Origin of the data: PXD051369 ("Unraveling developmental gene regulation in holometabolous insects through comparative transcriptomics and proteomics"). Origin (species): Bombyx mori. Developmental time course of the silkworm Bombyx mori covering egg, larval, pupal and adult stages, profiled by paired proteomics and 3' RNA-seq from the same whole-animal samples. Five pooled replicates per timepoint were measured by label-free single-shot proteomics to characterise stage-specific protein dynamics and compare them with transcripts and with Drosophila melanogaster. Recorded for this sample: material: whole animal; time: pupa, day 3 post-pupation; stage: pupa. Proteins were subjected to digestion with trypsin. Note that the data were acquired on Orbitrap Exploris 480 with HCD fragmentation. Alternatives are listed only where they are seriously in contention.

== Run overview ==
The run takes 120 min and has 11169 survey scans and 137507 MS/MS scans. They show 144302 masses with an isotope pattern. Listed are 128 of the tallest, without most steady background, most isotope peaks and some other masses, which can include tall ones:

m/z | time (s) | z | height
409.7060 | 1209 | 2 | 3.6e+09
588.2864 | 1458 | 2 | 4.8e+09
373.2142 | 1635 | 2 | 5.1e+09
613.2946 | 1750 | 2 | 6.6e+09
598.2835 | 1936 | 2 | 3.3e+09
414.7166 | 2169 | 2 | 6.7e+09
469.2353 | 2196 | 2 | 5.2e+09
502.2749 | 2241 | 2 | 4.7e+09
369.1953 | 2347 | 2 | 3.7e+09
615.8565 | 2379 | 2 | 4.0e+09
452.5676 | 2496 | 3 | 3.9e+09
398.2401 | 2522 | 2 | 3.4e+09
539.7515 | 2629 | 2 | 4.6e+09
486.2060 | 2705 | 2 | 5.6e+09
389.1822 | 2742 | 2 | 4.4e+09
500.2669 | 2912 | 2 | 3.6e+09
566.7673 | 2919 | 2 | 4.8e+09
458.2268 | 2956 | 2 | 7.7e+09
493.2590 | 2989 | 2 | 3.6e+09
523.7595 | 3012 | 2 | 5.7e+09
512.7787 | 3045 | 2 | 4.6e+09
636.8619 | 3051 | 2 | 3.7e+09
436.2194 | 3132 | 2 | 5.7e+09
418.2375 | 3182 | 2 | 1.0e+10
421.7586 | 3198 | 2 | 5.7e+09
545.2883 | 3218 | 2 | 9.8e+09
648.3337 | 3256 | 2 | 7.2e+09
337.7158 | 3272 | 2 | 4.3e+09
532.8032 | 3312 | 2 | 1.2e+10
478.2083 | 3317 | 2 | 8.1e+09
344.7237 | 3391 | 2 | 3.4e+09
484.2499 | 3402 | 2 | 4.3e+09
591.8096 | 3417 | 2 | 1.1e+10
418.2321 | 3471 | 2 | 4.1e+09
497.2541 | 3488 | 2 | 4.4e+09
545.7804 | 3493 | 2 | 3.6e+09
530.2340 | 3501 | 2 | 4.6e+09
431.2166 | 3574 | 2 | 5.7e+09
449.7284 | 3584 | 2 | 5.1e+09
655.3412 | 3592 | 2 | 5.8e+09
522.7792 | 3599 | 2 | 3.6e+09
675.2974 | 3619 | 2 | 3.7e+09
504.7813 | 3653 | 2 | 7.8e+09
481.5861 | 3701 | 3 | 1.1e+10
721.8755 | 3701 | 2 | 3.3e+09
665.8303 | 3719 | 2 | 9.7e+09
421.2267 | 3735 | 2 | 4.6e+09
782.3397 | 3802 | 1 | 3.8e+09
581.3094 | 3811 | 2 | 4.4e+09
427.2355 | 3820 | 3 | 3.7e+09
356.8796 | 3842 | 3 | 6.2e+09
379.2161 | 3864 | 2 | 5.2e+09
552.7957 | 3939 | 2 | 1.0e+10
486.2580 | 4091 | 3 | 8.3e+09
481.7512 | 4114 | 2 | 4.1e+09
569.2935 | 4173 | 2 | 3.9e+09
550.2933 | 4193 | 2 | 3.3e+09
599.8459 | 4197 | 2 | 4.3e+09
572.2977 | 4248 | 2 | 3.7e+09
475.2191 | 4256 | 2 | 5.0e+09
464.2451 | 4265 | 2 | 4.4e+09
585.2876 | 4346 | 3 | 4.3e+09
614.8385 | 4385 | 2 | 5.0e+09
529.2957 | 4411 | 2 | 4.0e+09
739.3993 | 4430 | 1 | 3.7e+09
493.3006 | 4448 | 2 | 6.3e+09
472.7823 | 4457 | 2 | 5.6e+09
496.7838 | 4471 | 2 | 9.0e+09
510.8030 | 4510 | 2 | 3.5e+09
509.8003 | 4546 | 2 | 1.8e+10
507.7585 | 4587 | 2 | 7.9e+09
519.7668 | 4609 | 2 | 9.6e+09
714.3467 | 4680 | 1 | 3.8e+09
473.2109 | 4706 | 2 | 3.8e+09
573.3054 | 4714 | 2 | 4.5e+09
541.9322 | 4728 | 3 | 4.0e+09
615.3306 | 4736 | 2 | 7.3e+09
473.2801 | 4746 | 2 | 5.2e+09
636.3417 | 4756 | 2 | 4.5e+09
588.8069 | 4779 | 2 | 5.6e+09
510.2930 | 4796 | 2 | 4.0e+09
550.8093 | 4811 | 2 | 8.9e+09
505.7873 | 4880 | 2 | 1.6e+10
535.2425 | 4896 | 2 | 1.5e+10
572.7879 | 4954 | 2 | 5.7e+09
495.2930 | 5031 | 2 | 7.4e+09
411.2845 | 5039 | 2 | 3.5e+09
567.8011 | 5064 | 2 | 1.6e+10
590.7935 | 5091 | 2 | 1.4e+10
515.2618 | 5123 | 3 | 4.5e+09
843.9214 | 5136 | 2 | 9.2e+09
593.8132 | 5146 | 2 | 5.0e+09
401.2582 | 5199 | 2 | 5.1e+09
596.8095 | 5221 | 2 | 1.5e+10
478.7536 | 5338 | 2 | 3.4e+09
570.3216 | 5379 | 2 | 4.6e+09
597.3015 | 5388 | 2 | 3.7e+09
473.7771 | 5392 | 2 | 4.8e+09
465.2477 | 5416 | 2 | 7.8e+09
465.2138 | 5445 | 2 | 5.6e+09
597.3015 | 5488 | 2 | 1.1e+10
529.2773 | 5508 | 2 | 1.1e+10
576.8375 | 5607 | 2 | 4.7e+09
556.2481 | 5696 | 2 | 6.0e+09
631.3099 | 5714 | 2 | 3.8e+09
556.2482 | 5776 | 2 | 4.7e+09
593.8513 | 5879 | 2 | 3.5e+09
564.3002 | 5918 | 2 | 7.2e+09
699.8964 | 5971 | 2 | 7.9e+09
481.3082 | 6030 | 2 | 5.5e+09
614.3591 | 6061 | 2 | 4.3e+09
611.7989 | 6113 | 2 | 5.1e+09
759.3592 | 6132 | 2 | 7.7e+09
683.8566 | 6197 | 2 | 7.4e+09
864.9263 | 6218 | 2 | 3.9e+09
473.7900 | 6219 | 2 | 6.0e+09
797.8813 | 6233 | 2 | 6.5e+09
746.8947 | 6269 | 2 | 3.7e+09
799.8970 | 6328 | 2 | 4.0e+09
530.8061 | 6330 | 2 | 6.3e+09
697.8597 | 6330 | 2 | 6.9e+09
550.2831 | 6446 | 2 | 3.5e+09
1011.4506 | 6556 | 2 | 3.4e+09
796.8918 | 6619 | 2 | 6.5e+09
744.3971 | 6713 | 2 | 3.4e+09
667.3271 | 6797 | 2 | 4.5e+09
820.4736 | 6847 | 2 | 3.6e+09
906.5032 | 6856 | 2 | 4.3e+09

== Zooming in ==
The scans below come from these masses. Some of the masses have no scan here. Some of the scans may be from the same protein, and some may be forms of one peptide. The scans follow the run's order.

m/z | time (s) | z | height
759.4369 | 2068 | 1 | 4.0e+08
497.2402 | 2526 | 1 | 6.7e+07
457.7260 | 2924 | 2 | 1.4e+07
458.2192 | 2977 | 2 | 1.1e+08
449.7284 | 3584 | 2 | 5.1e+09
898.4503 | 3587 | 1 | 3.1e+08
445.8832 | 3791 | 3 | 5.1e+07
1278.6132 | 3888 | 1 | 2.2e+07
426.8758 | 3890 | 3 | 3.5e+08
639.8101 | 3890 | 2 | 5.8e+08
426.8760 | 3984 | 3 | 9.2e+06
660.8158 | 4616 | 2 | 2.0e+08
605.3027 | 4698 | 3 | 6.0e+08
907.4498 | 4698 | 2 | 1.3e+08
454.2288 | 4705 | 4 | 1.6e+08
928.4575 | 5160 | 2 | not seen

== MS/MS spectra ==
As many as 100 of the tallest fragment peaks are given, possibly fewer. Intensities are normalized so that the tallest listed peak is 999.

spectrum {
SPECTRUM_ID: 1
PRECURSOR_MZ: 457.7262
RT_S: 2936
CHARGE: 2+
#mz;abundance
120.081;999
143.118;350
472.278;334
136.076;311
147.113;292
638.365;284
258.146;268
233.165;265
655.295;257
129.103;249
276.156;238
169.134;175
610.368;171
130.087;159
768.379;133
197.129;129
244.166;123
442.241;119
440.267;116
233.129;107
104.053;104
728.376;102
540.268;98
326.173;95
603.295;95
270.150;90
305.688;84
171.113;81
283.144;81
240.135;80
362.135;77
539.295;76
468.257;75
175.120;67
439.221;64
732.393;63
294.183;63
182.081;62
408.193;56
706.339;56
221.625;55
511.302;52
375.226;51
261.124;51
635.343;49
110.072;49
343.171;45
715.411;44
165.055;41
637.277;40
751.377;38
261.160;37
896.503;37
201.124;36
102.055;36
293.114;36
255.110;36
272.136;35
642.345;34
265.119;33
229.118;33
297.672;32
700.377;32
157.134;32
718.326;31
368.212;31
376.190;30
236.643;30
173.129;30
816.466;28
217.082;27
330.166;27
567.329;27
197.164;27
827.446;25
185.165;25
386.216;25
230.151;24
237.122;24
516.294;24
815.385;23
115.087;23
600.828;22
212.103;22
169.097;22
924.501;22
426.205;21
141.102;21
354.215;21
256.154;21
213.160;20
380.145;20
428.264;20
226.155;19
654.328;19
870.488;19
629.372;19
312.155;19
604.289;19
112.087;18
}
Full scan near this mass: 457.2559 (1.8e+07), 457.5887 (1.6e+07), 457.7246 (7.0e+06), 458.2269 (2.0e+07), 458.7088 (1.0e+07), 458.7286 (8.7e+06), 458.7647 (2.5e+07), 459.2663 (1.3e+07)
Best match: VPNM(+15.99)YFK (95%)
What each peak is: F immonium (120.08) | Y immonium (136.08) | y1 (147.11) | y1-H2O (129.10) | a2 (169.13) | y1-NH3 (130.09) | b2 (197.13) | M immonium (104.05) | y2 (294.18) | y6^2 (408.19) | y6-CH4SO (751.38) | y5 (718.33) | y6 (815.39) | y5-CH4SO (654.33) | y4 (604.29)
Probably co-isolated: FLDTYEK [z=2] - b2 (261.16) | y2 (276.16) | b3 (376.19) | y3 (439.22) | y4 (540.27) | y5 (655.30) | y6 (768.38)

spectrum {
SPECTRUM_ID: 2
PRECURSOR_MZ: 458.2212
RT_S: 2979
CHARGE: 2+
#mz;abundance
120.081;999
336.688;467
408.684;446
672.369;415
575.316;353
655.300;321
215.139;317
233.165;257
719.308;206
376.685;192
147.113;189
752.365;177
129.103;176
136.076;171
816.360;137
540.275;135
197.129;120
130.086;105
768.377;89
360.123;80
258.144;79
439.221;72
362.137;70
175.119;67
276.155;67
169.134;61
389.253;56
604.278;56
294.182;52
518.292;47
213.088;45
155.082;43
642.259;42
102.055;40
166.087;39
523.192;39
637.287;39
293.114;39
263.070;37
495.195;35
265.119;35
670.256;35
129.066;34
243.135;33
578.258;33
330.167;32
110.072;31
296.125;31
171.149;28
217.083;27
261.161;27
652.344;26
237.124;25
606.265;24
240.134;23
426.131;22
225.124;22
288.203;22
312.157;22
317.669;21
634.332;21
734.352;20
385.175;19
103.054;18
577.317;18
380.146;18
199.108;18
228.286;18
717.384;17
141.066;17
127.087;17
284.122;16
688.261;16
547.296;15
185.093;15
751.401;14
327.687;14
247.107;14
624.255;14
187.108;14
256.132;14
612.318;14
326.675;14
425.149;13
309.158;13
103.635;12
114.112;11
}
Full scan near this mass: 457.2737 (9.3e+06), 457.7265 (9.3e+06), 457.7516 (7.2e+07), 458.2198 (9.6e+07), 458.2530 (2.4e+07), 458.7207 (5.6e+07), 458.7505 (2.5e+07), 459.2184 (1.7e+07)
Against scan 1, the neutral mass is about 0.99 Da heavier. Recurring here: scan 1's b2, y1, y2 and y4. Moved by the same mass, divided by the ion's charge: that scan's y5 to 719.31, y6 to 816.36, y6^2 to 408.68.
Best match: VPN(+0.98)M(+15.99)YFK (90%)
What each peak is: F immonium (120.08) | y6^2 (408.68) | y5 (719.31) | y6-CH4SO^2 (376.69) | y1 (147.11) | y6-CH4SO (752.37) | y1-H2O (129.10) | Y immonium (136.08) | y6 (816.36) | b2 (197.13) | y1-NH3 (130.09) | internal-PN(+0.98)M(+15.99) (360.12) | a2 (169.13) | y4 (604.28) | y2 (294.18) | internal-PN(+0.98)M(+15.99)YF (670.26) | internal-N(+0.98)M(+15.99)Y (426.13) | b3 (312.16)

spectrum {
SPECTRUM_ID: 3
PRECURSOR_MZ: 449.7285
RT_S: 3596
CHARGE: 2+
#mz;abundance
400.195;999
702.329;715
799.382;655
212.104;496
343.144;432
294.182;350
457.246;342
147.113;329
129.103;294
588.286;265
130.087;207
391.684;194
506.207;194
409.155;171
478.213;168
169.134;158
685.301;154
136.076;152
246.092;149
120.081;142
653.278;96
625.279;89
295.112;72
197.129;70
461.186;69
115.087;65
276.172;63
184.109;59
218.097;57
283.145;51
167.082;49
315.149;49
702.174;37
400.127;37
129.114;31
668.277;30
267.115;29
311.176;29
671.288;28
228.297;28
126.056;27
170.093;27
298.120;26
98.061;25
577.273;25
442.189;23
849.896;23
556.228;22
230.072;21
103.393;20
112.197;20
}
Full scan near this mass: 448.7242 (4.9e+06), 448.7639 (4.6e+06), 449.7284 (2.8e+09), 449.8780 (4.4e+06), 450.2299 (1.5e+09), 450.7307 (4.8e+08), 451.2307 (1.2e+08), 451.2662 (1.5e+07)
Against scan 1, the neutral mass is about 16.00 Da lighter. Recurring here: scan 1's b2, y1 and y2. Shifted by that mass, divided by the ion's charge: that scan's y4 to 588.29, y5 to 702.33, y6 to 799.38, y6^2 to 400.20.
Best match: VPNMYFK (99%)
What each peak is: y6^2 (400.20) | y5 (702.33) | y6 (799.38) | internal-PN (212.10) | internal-PNM (343.14) | y2 (294.18) | y3 (457.25) | y1 (147.11) | y1-H2O (129.10) | y4 (588.29) | y1-NH3 (130.09) | y6-NH3^2 (391.68) | internal-PNMY (506.21) | internal-NMY (409.16) | a2 (169.13) | y5-NH3 (685.30) | Y immonium (136.08) | internal-NM (246.09) | F immonium (120.08) | internal-PNMYF (653.28) | internal-MY (295.11) | b2 (197.13) | y2-H2O (276.17) | internal-PN-CO (184.11) | internal-NM-CO (218.10) | internal-MY-CO (267.12) | b3 (311.18)

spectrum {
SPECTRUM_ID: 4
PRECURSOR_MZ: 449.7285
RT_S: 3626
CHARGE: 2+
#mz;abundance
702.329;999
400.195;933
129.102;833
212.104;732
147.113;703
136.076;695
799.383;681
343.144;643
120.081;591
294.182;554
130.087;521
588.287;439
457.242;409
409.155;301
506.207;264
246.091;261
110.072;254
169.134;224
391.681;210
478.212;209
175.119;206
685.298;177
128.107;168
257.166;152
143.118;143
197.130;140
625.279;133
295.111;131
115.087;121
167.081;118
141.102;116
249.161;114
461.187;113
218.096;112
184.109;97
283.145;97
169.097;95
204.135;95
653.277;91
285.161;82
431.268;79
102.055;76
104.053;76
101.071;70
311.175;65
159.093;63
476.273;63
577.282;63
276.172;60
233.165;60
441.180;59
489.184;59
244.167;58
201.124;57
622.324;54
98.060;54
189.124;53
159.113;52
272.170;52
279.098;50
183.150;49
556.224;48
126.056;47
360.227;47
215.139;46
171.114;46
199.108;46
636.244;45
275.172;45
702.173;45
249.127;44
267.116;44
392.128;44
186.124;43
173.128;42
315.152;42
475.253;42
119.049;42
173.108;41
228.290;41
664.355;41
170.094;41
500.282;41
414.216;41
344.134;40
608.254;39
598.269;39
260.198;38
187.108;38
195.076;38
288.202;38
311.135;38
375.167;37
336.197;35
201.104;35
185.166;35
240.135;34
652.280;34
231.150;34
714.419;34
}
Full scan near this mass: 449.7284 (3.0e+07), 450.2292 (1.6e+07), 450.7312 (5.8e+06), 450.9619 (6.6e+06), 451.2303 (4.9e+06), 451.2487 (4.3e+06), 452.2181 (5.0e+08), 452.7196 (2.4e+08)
Same precursor as scan 3. The peaks in common include that scan's b3, y1, y2, y3, y4, y5, y6 and y6^2.
Best match: VPNMYFK (99%)
What each peak is: y5 (702.33) | y6^2 (400.20) | y1-H2O (129.10) | internal-PN (212.10) | y1 (147.11) | Y immonium (136.08) | y6 (799.38) | internal-PNM (343.14) | F immonium (120.08) | y2 (294.18) | y1-NH3 (130.09) | y4 (588.29) | y3 (457.24) | internal-NMY (409.16) | internal-PNMY (506.21) | internal-NM (246.09) | a2 (169.13) | y6-NH3^2 (391.68) | y5-NH3 (685.30) | b2 (197.13) | internal-MY (295.11) | internal-NM-CO (218.10) | internal-PN-CO (184.11) | internal-PNMYF (653.28) | M immonium (104.05) | b3 (311.18) | y2-H2O (276.17) | internal-NMYF (556.22) | internal-MY-CO (267.12)

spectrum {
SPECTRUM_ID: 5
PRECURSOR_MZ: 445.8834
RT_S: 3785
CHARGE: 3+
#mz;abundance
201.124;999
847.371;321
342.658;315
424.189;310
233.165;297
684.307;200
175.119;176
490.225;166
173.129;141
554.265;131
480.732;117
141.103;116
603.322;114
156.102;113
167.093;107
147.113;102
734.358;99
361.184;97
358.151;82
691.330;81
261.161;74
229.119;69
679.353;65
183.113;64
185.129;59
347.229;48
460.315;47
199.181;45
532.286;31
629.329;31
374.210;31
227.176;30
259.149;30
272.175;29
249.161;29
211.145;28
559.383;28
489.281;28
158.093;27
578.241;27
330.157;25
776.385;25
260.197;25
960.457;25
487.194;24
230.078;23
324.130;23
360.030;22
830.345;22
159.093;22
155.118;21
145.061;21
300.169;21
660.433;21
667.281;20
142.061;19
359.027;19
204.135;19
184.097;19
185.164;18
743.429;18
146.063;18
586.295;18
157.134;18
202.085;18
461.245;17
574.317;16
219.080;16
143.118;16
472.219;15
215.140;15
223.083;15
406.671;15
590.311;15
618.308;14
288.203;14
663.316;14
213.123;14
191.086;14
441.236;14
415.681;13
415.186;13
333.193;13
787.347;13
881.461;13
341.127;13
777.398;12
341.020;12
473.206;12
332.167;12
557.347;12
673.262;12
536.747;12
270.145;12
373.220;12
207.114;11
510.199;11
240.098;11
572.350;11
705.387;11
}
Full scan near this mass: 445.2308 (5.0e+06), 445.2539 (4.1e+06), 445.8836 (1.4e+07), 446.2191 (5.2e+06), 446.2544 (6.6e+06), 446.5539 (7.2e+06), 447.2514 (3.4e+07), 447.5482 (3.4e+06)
Best match: DIFIYH(+57.02)EGER (75%); else something else (25%)
What each peak is: a2 (201.12) | y6 (847.37) | y5^2 (342.66) | y6^2 (424.19) | internal-IF-CO (233.17) | y5 (684.31) | y1 (175.12) | y4 (490.23) | y8^2 (554.27) | y7^2 (480.73) | y3 (361.18) | internal-YH(+57.02) (358.15) | internal-IF (261.16) | b2 (229.12) | y1-NH3 (158.09) | internal-YH(+57.02)-CO (330.16) | y7 (960.46) | internal-YH(+57.02)E (487.19) | internal-H(+57.02)E (324.13) | y6-NH3 (830.35) | y5-NH3 (667.28) | y4-H2O (472.22) | internal-FIYH(+57.02) (618.31) | y6-H2O^2 (415.19) | internal-H(+57.02)EGE (510.20)

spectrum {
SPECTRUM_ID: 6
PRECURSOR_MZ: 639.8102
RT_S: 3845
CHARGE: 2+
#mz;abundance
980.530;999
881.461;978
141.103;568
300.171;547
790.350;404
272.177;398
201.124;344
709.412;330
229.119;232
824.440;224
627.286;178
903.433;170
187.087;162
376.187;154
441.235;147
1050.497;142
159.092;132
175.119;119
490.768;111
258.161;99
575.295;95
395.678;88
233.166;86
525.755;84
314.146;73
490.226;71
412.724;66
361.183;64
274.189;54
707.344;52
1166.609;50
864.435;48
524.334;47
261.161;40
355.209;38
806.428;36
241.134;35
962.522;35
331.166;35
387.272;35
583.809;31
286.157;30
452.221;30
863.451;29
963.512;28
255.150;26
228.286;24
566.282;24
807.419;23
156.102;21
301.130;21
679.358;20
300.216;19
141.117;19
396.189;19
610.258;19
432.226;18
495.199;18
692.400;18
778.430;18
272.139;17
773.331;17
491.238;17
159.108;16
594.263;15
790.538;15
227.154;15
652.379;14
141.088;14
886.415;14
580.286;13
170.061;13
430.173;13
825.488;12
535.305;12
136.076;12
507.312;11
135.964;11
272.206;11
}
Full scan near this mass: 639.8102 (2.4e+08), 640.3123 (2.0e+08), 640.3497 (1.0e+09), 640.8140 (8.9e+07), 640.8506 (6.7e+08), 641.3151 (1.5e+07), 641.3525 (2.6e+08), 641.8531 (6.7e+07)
Best match: DIFIYHEGER (99%)
What each peak is: y6 (790.35) | a2 (201.12) | b2 (229.12) | y5 (627.29) | y7 (903.43) | b3 (376.19) | y8 (1050.50) | y1 (175.12) | y6^2 (395.68) | y8^2 (525.76) | y5^2 (314.15) | y4 (490.23) | y3 (361.18) | y7^2 (452.22) | y5-NH3 (610.26) | internal-YHE (430.17) | Y immonium (136.08)
Probably co-isolated: LWVGNGEHIVR [z=2] - y2 (274.19) | b2 (300.17) | y3 (387.27) | y4 (524.33) | y7 (824.44) | y8 (881.46) | y9 (980.53) | y10 (1166.61)

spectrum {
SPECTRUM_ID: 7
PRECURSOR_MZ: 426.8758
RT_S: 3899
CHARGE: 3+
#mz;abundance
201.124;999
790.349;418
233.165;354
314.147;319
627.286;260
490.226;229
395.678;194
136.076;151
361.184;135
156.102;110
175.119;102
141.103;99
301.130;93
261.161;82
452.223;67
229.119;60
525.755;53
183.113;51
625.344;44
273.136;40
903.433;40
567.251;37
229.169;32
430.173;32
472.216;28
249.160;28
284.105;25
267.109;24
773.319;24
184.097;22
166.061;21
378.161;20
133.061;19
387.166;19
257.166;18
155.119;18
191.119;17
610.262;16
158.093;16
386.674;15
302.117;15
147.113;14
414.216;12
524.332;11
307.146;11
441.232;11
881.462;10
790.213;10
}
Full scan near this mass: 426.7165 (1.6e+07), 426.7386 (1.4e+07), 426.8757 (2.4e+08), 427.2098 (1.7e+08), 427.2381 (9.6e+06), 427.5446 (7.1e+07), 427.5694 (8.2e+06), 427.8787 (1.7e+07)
The same neutral mass as scan 6, in a different charge state. The peaks in common include that scan's y4, y5, y5^2, y6, y6^2, y7, y7^2 and y8^2.
Best match: DIFIYHEGER (99%)
What each peak is: a2 (201.12) | y6 (790.35) | internal-IF-CO (233.17) | y5^2 (314.15) | y5 (627.29) | y4 (490.23) | y6^2 (395.68) | Y immonium (136.08) | y3 (361.18) | y1 (175.12) | internal-YH (301.13) | internal-IF (261.16) | y7^2 (452.22) | b2 (229.12) | y8^2 (525.76) | internal-YH-CO (273.14) | y7 (903.43) | internal-YHE (430.17) | y4-H2O (472.22) | internal-HE (267.11) | y6-NH3 (773.32) | y6-NH3^2 (387.17) | y5-NH3 (610.26) | y1-NH3 (158.09) | y6-H2O^2 (386.67) | internal-IYH (414.22)

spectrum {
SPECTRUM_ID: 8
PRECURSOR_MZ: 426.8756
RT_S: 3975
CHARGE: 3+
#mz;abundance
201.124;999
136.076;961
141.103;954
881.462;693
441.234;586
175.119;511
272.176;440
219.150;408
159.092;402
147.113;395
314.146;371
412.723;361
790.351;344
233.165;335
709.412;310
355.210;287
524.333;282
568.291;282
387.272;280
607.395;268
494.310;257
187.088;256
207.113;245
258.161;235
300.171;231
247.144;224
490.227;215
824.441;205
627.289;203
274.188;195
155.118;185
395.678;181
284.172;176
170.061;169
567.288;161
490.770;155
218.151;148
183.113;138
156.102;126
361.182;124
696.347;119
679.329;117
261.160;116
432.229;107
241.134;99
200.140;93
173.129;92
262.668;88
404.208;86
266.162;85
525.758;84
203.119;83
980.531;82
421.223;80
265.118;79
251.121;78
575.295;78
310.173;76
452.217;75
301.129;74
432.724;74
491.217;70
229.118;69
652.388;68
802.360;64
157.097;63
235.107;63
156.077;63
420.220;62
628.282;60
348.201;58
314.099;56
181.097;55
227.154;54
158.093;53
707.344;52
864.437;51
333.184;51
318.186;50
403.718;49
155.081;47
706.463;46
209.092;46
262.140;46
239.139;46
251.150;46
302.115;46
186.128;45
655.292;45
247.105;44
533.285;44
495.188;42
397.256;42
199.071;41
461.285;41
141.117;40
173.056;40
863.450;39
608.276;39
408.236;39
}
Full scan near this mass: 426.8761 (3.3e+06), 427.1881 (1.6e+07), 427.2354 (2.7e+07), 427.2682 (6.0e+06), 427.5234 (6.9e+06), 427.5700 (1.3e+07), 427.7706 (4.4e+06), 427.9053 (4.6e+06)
The same precursor as scan 7. Recurring here: scan 7's y3, y4, y5, y5^2, y6, y6^2, y7^2 and y8^2.
Best match: DIFIYHEGER (99%)
What each peak is: a2 (201.12) | Y immonium (136.08) | y1 (175.12) | y5^2 (314.15) | y6 (790.35) | y4 (490.23) | y5 (627.29) | y6^2 (395.68) | y3 (361.18) | y8^2 (525.76) | y7^2 (452.22) | b2 (229.12) | y3^2 (181.10) | y1-NH3 (158.09)
Probably co-isolated: LWVGNGEHIVR [z=3] - y2 (274.19) | b2 (300.17) | y3 (387.27) | y4 (524.33) | y7 (824.44) | y8 (881.46) | y9 (980.53)

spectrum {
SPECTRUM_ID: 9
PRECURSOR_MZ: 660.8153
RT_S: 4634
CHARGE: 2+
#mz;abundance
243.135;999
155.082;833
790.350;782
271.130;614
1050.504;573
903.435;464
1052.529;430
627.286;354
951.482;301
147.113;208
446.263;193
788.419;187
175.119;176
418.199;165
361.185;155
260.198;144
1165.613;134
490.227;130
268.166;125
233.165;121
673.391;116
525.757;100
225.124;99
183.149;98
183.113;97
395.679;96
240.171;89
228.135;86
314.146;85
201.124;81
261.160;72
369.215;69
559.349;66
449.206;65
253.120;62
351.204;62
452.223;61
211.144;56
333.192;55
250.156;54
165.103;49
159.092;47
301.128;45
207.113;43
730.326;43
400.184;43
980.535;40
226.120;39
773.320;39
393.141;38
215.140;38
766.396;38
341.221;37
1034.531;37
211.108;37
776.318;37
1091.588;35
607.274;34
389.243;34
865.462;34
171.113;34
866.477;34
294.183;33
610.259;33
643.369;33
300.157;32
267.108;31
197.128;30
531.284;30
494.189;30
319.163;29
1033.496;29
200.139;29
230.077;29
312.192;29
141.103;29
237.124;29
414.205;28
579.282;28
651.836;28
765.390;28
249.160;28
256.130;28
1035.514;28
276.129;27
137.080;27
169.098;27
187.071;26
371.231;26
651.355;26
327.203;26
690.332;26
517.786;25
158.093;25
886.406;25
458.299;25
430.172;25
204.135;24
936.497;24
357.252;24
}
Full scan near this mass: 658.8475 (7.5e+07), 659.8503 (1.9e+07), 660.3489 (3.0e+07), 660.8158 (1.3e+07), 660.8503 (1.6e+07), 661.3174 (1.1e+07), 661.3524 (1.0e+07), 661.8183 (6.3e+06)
Best match: unknown

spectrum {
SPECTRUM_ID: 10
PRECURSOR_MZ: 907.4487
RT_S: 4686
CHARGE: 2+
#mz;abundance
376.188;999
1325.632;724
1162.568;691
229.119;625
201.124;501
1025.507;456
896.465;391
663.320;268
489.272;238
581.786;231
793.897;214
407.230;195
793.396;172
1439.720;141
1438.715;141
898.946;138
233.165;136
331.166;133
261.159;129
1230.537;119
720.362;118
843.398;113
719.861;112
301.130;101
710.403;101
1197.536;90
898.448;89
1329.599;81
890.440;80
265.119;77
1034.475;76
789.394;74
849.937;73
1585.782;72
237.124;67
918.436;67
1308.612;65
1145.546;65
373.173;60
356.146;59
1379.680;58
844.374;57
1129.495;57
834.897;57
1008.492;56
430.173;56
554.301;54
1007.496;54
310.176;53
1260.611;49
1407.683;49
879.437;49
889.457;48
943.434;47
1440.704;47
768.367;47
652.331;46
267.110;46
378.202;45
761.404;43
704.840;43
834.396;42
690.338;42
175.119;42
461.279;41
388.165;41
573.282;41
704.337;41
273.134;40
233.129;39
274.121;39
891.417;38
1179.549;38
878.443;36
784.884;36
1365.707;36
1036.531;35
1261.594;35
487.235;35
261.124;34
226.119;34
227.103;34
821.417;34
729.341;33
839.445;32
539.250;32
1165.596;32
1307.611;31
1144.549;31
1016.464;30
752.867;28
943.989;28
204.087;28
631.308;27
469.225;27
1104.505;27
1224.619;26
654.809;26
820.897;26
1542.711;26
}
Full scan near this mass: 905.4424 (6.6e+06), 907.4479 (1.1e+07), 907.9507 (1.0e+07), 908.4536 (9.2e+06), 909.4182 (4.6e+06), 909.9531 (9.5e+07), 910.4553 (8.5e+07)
Compared with scan 6, the neutral mass is about 535.28 Da heavier. The peaks in common include that scan's b2 and b3. Shifted by that mass, divided by the ion's charge: that scan's y1 to 710.40 (y5 here), y3 to 896.47 (y7 here), y4 to 1025.51 (y8 here), y5 to 1162.57 (y9 here), y5^2 to 581.79 (y9^2 here).
Best match: DIFIYHEGERFPYK (99%)
What each peak is: b3 (376.19) | y10 (1325.63) | y9 (1162.57) | b2 (229.12) | a2 (201.12) | y8 (1025.51) | y7 (896.47) | y10^2 (663.32) | b4 (489.27) | y9^2 (581.79) | y12^2 13C (793.90) | y3 (407.23) | y12^2 (793.40) | y11 13C (1439.72) | y11 (1438.72) | precursor-NH3^2 (898.95) | internal-IF-CO (233.17) | internal-IF (261.16) | y11^2 13C (720.36) | y11^2 (719.86) | internal-YH (301.13) | y5 (710.40) | precursor-H2O^2 (898.45) | a7 (890.44) | b6 (789.39) | y13^2 (849.94) | y12 (1585.78) | b7 (918.44) | y10-NH3 (1308.61) | y9-NH3 (1145.55) | a11 (1379.68) | b13^2 13C (834.90) | y8-H2O 13C (1008.49) | internal-YHE (430.17) | y4 (554.30) | y8-H2O (1007.50) | y2 (310.18) | b10 (1260.61) | b11 (1407.68) | y7-NH3 (879.44) | b5 (652.33) | internal-HE (267.11) | a6 (761.40) | b11^2 13C (704.84) | b13^2 (834.40) | a4 (461.28) | b11^2 (704.34) | internal-YH-CO (273.13) | internal-PY-CO (233.13) | y12-NH3^2 (784.88) | internal-PY (261.12) | y6 (839.45) | y10-H2O (1307.61) | y9-H2O (1144.55) | b12^2 (752.87) | b9 (1104.51) | y10-NH3^2 (654.81)

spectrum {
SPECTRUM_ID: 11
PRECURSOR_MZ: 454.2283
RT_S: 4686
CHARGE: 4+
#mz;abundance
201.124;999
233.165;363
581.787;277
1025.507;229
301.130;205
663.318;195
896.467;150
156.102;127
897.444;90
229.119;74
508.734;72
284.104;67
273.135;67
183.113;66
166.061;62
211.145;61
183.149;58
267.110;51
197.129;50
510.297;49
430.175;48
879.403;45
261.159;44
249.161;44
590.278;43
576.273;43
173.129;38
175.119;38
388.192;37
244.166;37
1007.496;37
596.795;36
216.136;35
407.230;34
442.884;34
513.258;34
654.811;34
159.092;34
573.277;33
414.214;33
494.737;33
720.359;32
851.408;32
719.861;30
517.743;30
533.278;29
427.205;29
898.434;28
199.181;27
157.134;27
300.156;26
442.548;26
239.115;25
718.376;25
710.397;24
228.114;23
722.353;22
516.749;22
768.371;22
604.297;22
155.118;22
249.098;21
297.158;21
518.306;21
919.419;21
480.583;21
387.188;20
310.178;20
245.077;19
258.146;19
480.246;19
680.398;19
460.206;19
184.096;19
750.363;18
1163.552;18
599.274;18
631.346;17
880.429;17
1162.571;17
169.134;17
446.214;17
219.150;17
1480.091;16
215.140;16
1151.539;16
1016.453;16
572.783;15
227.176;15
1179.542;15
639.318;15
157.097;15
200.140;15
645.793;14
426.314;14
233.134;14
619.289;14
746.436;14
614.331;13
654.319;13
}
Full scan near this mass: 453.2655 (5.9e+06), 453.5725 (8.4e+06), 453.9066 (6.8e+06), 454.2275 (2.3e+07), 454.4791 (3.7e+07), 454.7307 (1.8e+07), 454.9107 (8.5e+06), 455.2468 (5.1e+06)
The same neutral mass as scan 10, at another charge and at about the same time. Recurring here: scan 10's y3, y5, y7, y8, y9, y9^2, y10^2 and y11^2.
Best match: DIFIYHEGERFPYK (99%)
What each peak is: a2 (201.12) | internal-IF-CO (233.17) | y9^2 (581.79) | y8 (1025.51) | internal-YH (301.13) | y10^2 (663.32) | y7 (896.47) | b2 (229.12) | internal-YH-CO (273.14) | internal-HE (267.11) | internal-YHE (430.18) | internal-IF (261.16) | y9^3 (388.19) | y8-H2O (1007.50) | y3 (407.23) | y10^3 13C (442.88) | y8^2 (513.26) | y10-NH3^2 (654.81) | y9-NH3^2 (573.28) | internal-IYH (414.21) | y11^2 13C (720.36) | y11^2 (719.86) | y10^3 (442.55) | internal-HE-CO (239.12) | y5 (710.40) | internal-HE-H2O (249.10) | y11^3 13C (480.58) | y2 (310.18) | y11^3 (480.25) | y9 (1162.57) | y9-H2O^2 (572.78) | y10-H2O^2 (654.32)

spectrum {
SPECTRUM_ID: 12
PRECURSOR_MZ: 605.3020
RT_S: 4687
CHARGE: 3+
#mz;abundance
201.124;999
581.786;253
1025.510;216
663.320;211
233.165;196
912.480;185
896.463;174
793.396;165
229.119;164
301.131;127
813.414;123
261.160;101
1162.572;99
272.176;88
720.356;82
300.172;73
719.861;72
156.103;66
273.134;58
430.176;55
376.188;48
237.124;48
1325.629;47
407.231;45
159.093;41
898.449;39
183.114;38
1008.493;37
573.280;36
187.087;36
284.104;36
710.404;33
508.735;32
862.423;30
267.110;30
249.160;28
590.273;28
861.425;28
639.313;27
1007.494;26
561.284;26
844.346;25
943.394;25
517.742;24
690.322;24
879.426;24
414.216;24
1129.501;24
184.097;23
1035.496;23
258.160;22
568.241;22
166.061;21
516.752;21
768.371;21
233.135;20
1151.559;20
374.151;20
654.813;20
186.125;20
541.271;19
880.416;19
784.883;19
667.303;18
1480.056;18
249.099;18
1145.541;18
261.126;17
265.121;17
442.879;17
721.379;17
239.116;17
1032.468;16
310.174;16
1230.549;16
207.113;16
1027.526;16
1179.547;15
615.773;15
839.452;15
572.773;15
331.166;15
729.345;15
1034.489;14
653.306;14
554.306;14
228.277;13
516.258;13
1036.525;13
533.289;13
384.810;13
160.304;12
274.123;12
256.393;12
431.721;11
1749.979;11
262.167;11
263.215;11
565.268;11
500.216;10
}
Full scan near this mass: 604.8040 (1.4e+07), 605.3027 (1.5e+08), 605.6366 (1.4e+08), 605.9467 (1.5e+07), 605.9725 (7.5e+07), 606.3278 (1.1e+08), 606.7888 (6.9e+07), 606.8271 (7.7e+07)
The same neutral mass as scan 11, in a different charge state and at about the same time. The peaks in common include that scan's y3, y5, y7, y8, y9, y9^2, y10^2 and y11^2.
Best match: DIFIYHEGERFPYK (99%)
What each peak is: a2 (201.12) | y9^2 (581.79) | y8 (1025.51) | y10^2 (663.32) | internal-IF-CO (233.17) | y7 (896.46) | y12^2 (793.40) | b2 (229.12) | internal-YH (301.13) | internal-IF (261.16) | y9 (1162.57) | y11^2 13C (720.36) | y11^2 (719.86) | internal-YH-CO (273.13) | internal-YHE (430.18) | b3 (376.19) | y10 (1325.63) | y3 (407.23) | y8-NH3 (1008.49) | y9-NH3^2 (573.28) | y5 (710.40) | internal-HE (267.11) | y8-H2O (1007.49) | internal-FIYH (561.28) | internal-IYH (414.22) | y10-NH3^2 (654.81) | y12-NH3^2 (784.88) | internal-HE-H2O (249.10) | y9-NH3 (1145.54) | internal-PY (261.13) | internal-HE-CO (239.12) | y2 (310.17) | y6 (839.45) | y4 (554.31)

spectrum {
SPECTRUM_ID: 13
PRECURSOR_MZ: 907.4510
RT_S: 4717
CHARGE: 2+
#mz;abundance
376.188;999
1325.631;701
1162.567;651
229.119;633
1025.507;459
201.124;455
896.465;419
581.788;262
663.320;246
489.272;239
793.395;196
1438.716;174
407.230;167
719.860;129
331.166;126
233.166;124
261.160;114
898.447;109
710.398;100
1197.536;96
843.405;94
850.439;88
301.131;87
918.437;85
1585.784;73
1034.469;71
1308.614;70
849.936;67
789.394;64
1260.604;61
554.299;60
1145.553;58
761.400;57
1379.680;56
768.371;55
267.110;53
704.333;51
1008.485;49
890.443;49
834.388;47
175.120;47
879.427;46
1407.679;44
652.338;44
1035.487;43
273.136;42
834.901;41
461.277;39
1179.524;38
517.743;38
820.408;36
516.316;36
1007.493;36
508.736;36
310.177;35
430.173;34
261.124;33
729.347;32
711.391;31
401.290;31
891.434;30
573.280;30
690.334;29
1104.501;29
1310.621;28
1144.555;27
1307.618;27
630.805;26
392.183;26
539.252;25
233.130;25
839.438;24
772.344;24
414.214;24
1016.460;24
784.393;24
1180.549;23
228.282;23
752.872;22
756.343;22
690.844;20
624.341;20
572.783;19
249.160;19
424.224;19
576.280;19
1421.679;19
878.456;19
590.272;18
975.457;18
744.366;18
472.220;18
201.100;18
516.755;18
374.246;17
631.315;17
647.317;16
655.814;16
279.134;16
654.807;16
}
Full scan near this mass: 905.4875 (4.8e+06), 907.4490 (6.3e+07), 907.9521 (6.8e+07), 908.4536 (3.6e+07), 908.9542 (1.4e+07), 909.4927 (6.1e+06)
Same neutral mass as scan 12, in a different charge state and at about the same time. The peaks in common include that scan's y7, y8, y9, y9^2, y10, y10^2, y11^2 and y12^2.
Best match: DIFIYHEGERFPYK (99%)
What each peak is: b3 (376.19) | y10 (1325.63) | y9 (1162.57) | b2 (229.12) | y8 (1025.51) | a2 (201.12) | y7 (896.47) | y9^2 (581.79) | y10^2 (663.32) | b4 (489.27) | y12^2 (793.40) | y11 (1438.72) | y3 (407.23) | y11^2 (719.86) | internal-IF-CO (233.17) | internal-IF (261.16) | precursor-H2O^2 (898.45) | y5 (710.40) | y13^2 13C (850.44) | internal-YH (301.13) | b7 (918.44) | y12 (1585.78) | y10-NH3 (1308.61) | y13^2 (849.94) | b6 (789.39) | b10 (1260.60) | y4 (554.30) | a6 (761.40) | a11 (1379.68) | internal-HE (267.11) | b11^2 (704.33) | y8-NH3 (1008.49) | a7 (890.44) | b11 (1407.68) | b5 (652.34) | internal-YH-CO (273.14) | a4 (461.28) | y8-H2O (1007.49) | y2 (310.18) | internal-YHE (430.17) | internal-PY (261.12) | y9-NH3^2 (573.28) | b9 (1104.50) | y9-H2O (1144.56) | y10-H2O (1307.62) | b10^2 (630.81) | internal-PY-CO (233.13) | y6 (839.44) | internal-IYH (414.21) | y12-H2O^2 (784.39) | b12^2 (752.87) | a5 (624.34) | y9-H2O^2 (572.78) | internal-FIY (424.22) | y11-NH3 (1421.68) | y7-H2O (878.46) | b8 (975.46) | internal-IFI (374.25) | y10-NH3^2 (654.81)

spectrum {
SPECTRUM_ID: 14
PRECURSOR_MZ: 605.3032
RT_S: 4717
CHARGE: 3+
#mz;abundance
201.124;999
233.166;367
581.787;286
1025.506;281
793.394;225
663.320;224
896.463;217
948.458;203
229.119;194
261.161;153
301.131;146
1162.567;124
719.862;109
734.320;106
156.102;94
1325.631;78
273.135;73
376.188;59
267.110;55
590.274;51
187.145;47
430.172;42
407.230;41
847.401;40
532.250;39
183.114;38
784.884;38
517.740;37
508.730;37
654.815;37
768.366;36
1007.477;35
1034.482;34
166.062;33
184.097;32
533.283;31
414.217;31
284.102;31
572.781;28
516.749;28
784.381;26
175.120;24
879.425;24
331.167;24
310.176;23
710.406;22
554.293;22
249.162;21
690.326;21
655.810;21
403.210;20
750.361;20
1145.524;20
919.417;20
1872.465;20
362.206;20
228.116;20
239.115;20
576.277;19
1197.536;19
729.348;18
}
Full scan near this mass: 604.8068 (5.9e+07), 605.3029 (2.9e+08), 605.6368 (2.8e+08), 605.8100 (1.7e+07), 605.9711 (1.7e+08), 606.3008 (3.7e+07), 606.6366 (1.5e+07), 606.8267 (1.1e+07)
The same neutral mass as scan 13, at another charge and at about the same time. The peaks in common include scan 13's y7, y8, y9, y9^2, y10, y10^2, y11^2 and y12^2.
Best match: DIFIYHEGERFPYK (99%)
What each peak is: a2 (201.12) | internal-IF-CO (233.17) | y9^2 (581.79) | y8 (1025.51) | y12^2 (793.39) | y10^2 (663.32) | y7 (896.46) | b2 (229.12) | internal-IF (261.16) | internal-YH (301.13) | y9 (1162.57) | y11^2 (719.86) | y10 (1325.63) | internal-YH-CO (273.14) | b3 (376.19) | internal-HE (267.11) | internal-YHE (430.17) | y3 (407.23) | y12-NH3^2 (784.88) | internal-IYH (414.22) | y9-H2O^2 (572.78) | y2 (310.18) | y5 (710.41) | y4 (554.29) | internal-HE-CO (239.12)

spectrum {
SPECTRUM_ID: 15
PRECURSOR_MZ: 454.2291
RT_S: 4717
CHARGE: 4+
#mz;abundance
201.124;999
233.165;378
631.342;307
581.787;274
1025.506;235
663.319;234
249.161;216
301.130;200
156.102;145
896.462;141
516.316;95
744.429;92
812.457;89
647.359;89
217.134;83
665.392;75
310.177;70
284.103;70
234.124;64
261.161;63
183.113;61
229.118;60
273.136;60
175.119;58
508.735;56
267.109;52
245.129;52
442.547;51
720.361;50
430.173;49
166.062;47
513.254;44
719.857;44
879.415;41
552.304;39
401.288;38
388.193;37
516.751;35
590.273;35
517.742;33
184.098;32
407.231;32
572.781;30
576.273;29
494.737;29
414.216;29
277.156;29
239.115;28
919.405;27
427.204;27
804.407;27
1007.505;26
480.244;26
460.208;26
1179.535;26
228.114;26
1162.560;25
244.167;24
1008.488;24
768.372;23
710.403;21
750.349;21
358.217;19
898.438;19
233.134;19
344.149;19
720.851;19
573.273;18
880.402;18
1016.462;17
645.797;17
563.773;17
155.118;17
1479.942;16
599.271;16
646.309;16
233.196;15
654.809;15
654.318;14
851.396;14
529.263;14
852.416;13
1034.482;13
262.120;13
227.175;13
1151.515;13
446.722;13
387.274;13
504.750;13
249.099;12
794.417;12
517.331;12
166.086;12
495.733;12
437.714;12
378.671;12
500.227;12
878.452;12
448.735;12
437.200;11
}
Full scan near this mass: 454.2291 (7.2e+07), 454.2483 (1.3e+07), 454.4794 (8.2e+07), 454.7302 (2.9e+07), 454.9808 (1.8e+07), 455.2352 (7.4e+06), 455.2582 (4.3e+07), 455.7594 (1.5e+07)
The same neutral mass as scan 13, in a different charge state and at about the same time. The peaks in common include scan 13's y3, y5, y7, y8, y9, y9^2, y10^2 and y11^2.
Best match: DIFIYHEGERFPYK (99%)
What each peak is: a2 (201.12) | internal-IF-CO (233.17) | y9^2 (581.79) | y8 (1025.51) | y10^2 (663.32) | internal-IY-CO (249.16) | internal-YH (301.13) | y7 (896.46) | internal-FP-CO (217.13) | y2 (310.18) | internal-IF (261.16) | b2 (229.12) | internal-YH-CO (273.14) | internal-HE (267.11) | internal-FP (245.13) | y10^3 (442.55) | y11^2 13C (720.36) | internal-YHE (430.17) | y8^2 (513.25) | y11^2 (719.86) | y9^3 (388.19) | y3 (407.23) | y9-H2O^2 (572.78) | internal-IYH (414.22) | internal-IY (277.16) | internal-HE-CO (239.12) | y8-H2O (1007.51) | y11^3 (480.24) | y9 (1162.56) | y8-NH3 (1008.49) | y5 (710.40) | y9-NH3^2 (573.27) | y10-NH3^2 (654.81) | y10-H2O^2 (654.32) | y12^3 (529.26) | y8-NH3^2 (504.75) | internal-HE-H2O (249.10) | y7-H2O (878.45) | y7^2 (448.74)

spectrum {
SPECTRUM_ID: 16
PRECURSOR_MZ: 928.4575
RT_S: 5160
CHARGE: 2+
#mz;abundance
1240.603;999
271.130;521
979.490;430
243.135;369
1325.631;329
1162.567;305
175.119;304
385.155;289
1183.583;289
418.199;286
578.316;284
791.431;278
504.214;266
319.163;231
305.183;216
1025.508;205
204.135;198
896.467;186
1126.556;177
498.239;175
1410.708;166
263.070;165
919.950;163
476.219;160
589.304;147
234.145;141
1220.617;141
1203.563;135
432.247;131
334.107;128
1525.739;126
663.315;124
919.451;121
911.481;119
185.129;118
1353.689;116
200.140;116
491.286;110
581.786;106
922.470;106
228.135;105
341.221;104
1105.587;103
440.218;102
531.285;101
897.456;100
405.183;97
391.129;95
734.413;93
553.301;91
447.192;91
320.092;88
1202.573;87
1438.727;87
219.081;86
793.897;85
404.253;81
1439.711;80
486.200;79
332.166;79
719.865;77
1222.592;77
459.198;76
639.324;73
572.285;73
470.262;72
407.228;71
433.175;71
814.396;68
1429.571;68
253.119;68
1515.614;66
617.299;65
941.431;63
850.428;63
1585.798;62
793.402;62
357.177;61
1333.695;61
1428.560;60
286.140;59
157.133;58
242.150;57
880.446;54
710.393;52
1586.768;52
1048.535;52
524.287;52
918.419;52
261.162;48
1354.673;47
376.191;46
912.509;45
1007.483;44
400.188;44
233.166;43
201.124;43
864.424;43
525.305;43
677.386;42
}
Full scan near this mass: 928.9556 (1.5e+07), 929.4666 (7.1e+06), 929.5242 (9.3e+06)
Compared with scan 14, the neutral mass is about 42.01 Da heavier. The peaks in common include scan 14's y7, y8, y9, y9^2, y10, y10^2, y11^2 and y12^2. Shifted by that mass: that scan's b2 to 271.13, b3 to 418.20.
Best match: (+42.01)-DIFIYHEGERFPYK (55%); else something else (45%)
What each peak is: b2 (271.13) | a2 (243.14) | y10 (1325.63) | y9 (1162.57) | b3 (418.20) | y8 (1025.51) | y7 (896.47) | precursor-NH3^2 (919.95) | y10^2 (663.32) | precursor-H2O^2 (919.45) | y9^2 (581.79) | y7-NH3^2 (440.22) | b4 (531.29) | y11 (1438.73) | y12^2 13C (793.90) | y11^2 (719.87) | y3 (407.23) | b2-H2O (253.12) | y12 (1585.80) | y12^2 (793.40) | y5 (710.39) | y8-H2O (1007.48) | b3-H2O (400.19)

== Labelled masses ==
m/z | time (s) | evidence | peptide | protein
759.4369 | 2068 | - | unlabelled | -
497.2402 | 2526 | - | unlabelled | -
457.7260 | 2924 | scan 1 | VPNM(+15.99)YFK | Arylphorin (Q1HPP4)
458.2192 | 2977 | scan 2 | VPN(+0.98)M(+15.99)YFK | Arylphorin (Q1HPP4)
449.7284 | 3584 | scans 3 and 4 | VPNMYFK | Arylphorin (Q1HPP4)
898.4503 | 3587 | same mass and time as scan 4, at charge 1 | VPNMYFK | Arylphorin (Q1HPP4)
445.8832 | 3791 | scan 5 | DIFIYH(+57.02)EGER (uncertain) | Arylphorin (Q1HPP4), if the peptide is right
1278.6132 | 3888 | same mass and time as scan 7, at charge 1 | DIFIYHEGER | Arylphorin (Q1HPP4)
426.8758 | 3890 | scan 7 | DIFIYHEGER | Arylphorin (Q1HPP4)
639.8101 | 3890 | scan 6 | DIFIYHEGER | Arylphorin (Q1HPP4)
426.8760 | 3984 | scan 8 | DIFIYHEGER | Arylphorin (Q1HPP4)
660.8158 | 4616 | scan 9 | unlabelled | -
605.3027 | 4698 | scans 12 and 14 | DIFIYHEGERFPYK | Arylphorin (Q1HPP4)
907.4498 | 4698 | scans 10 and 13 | DIFIYHEGERFPYK | Arylphorin (Q1HPP4)
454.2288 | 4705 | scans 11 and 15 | DIFIYHEGERFPYK | Arylphorin (Q1HPP4)
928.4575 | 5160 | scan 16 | (+42.01)-DIFIYHEGERFPYK (uncertain) | Arylphorin (Q1HPP4), if the peptide is right

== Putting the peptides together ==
- Scans 1, 2, 3, 4, 6, 7, 8, 10, 11, 12, 13, 14 and 15: 3 peptides of Arylphorin (733005, Q1HPP4). These scans cover residues 667-687 of its 703 residues. Scans 5 and 16 may belong here too.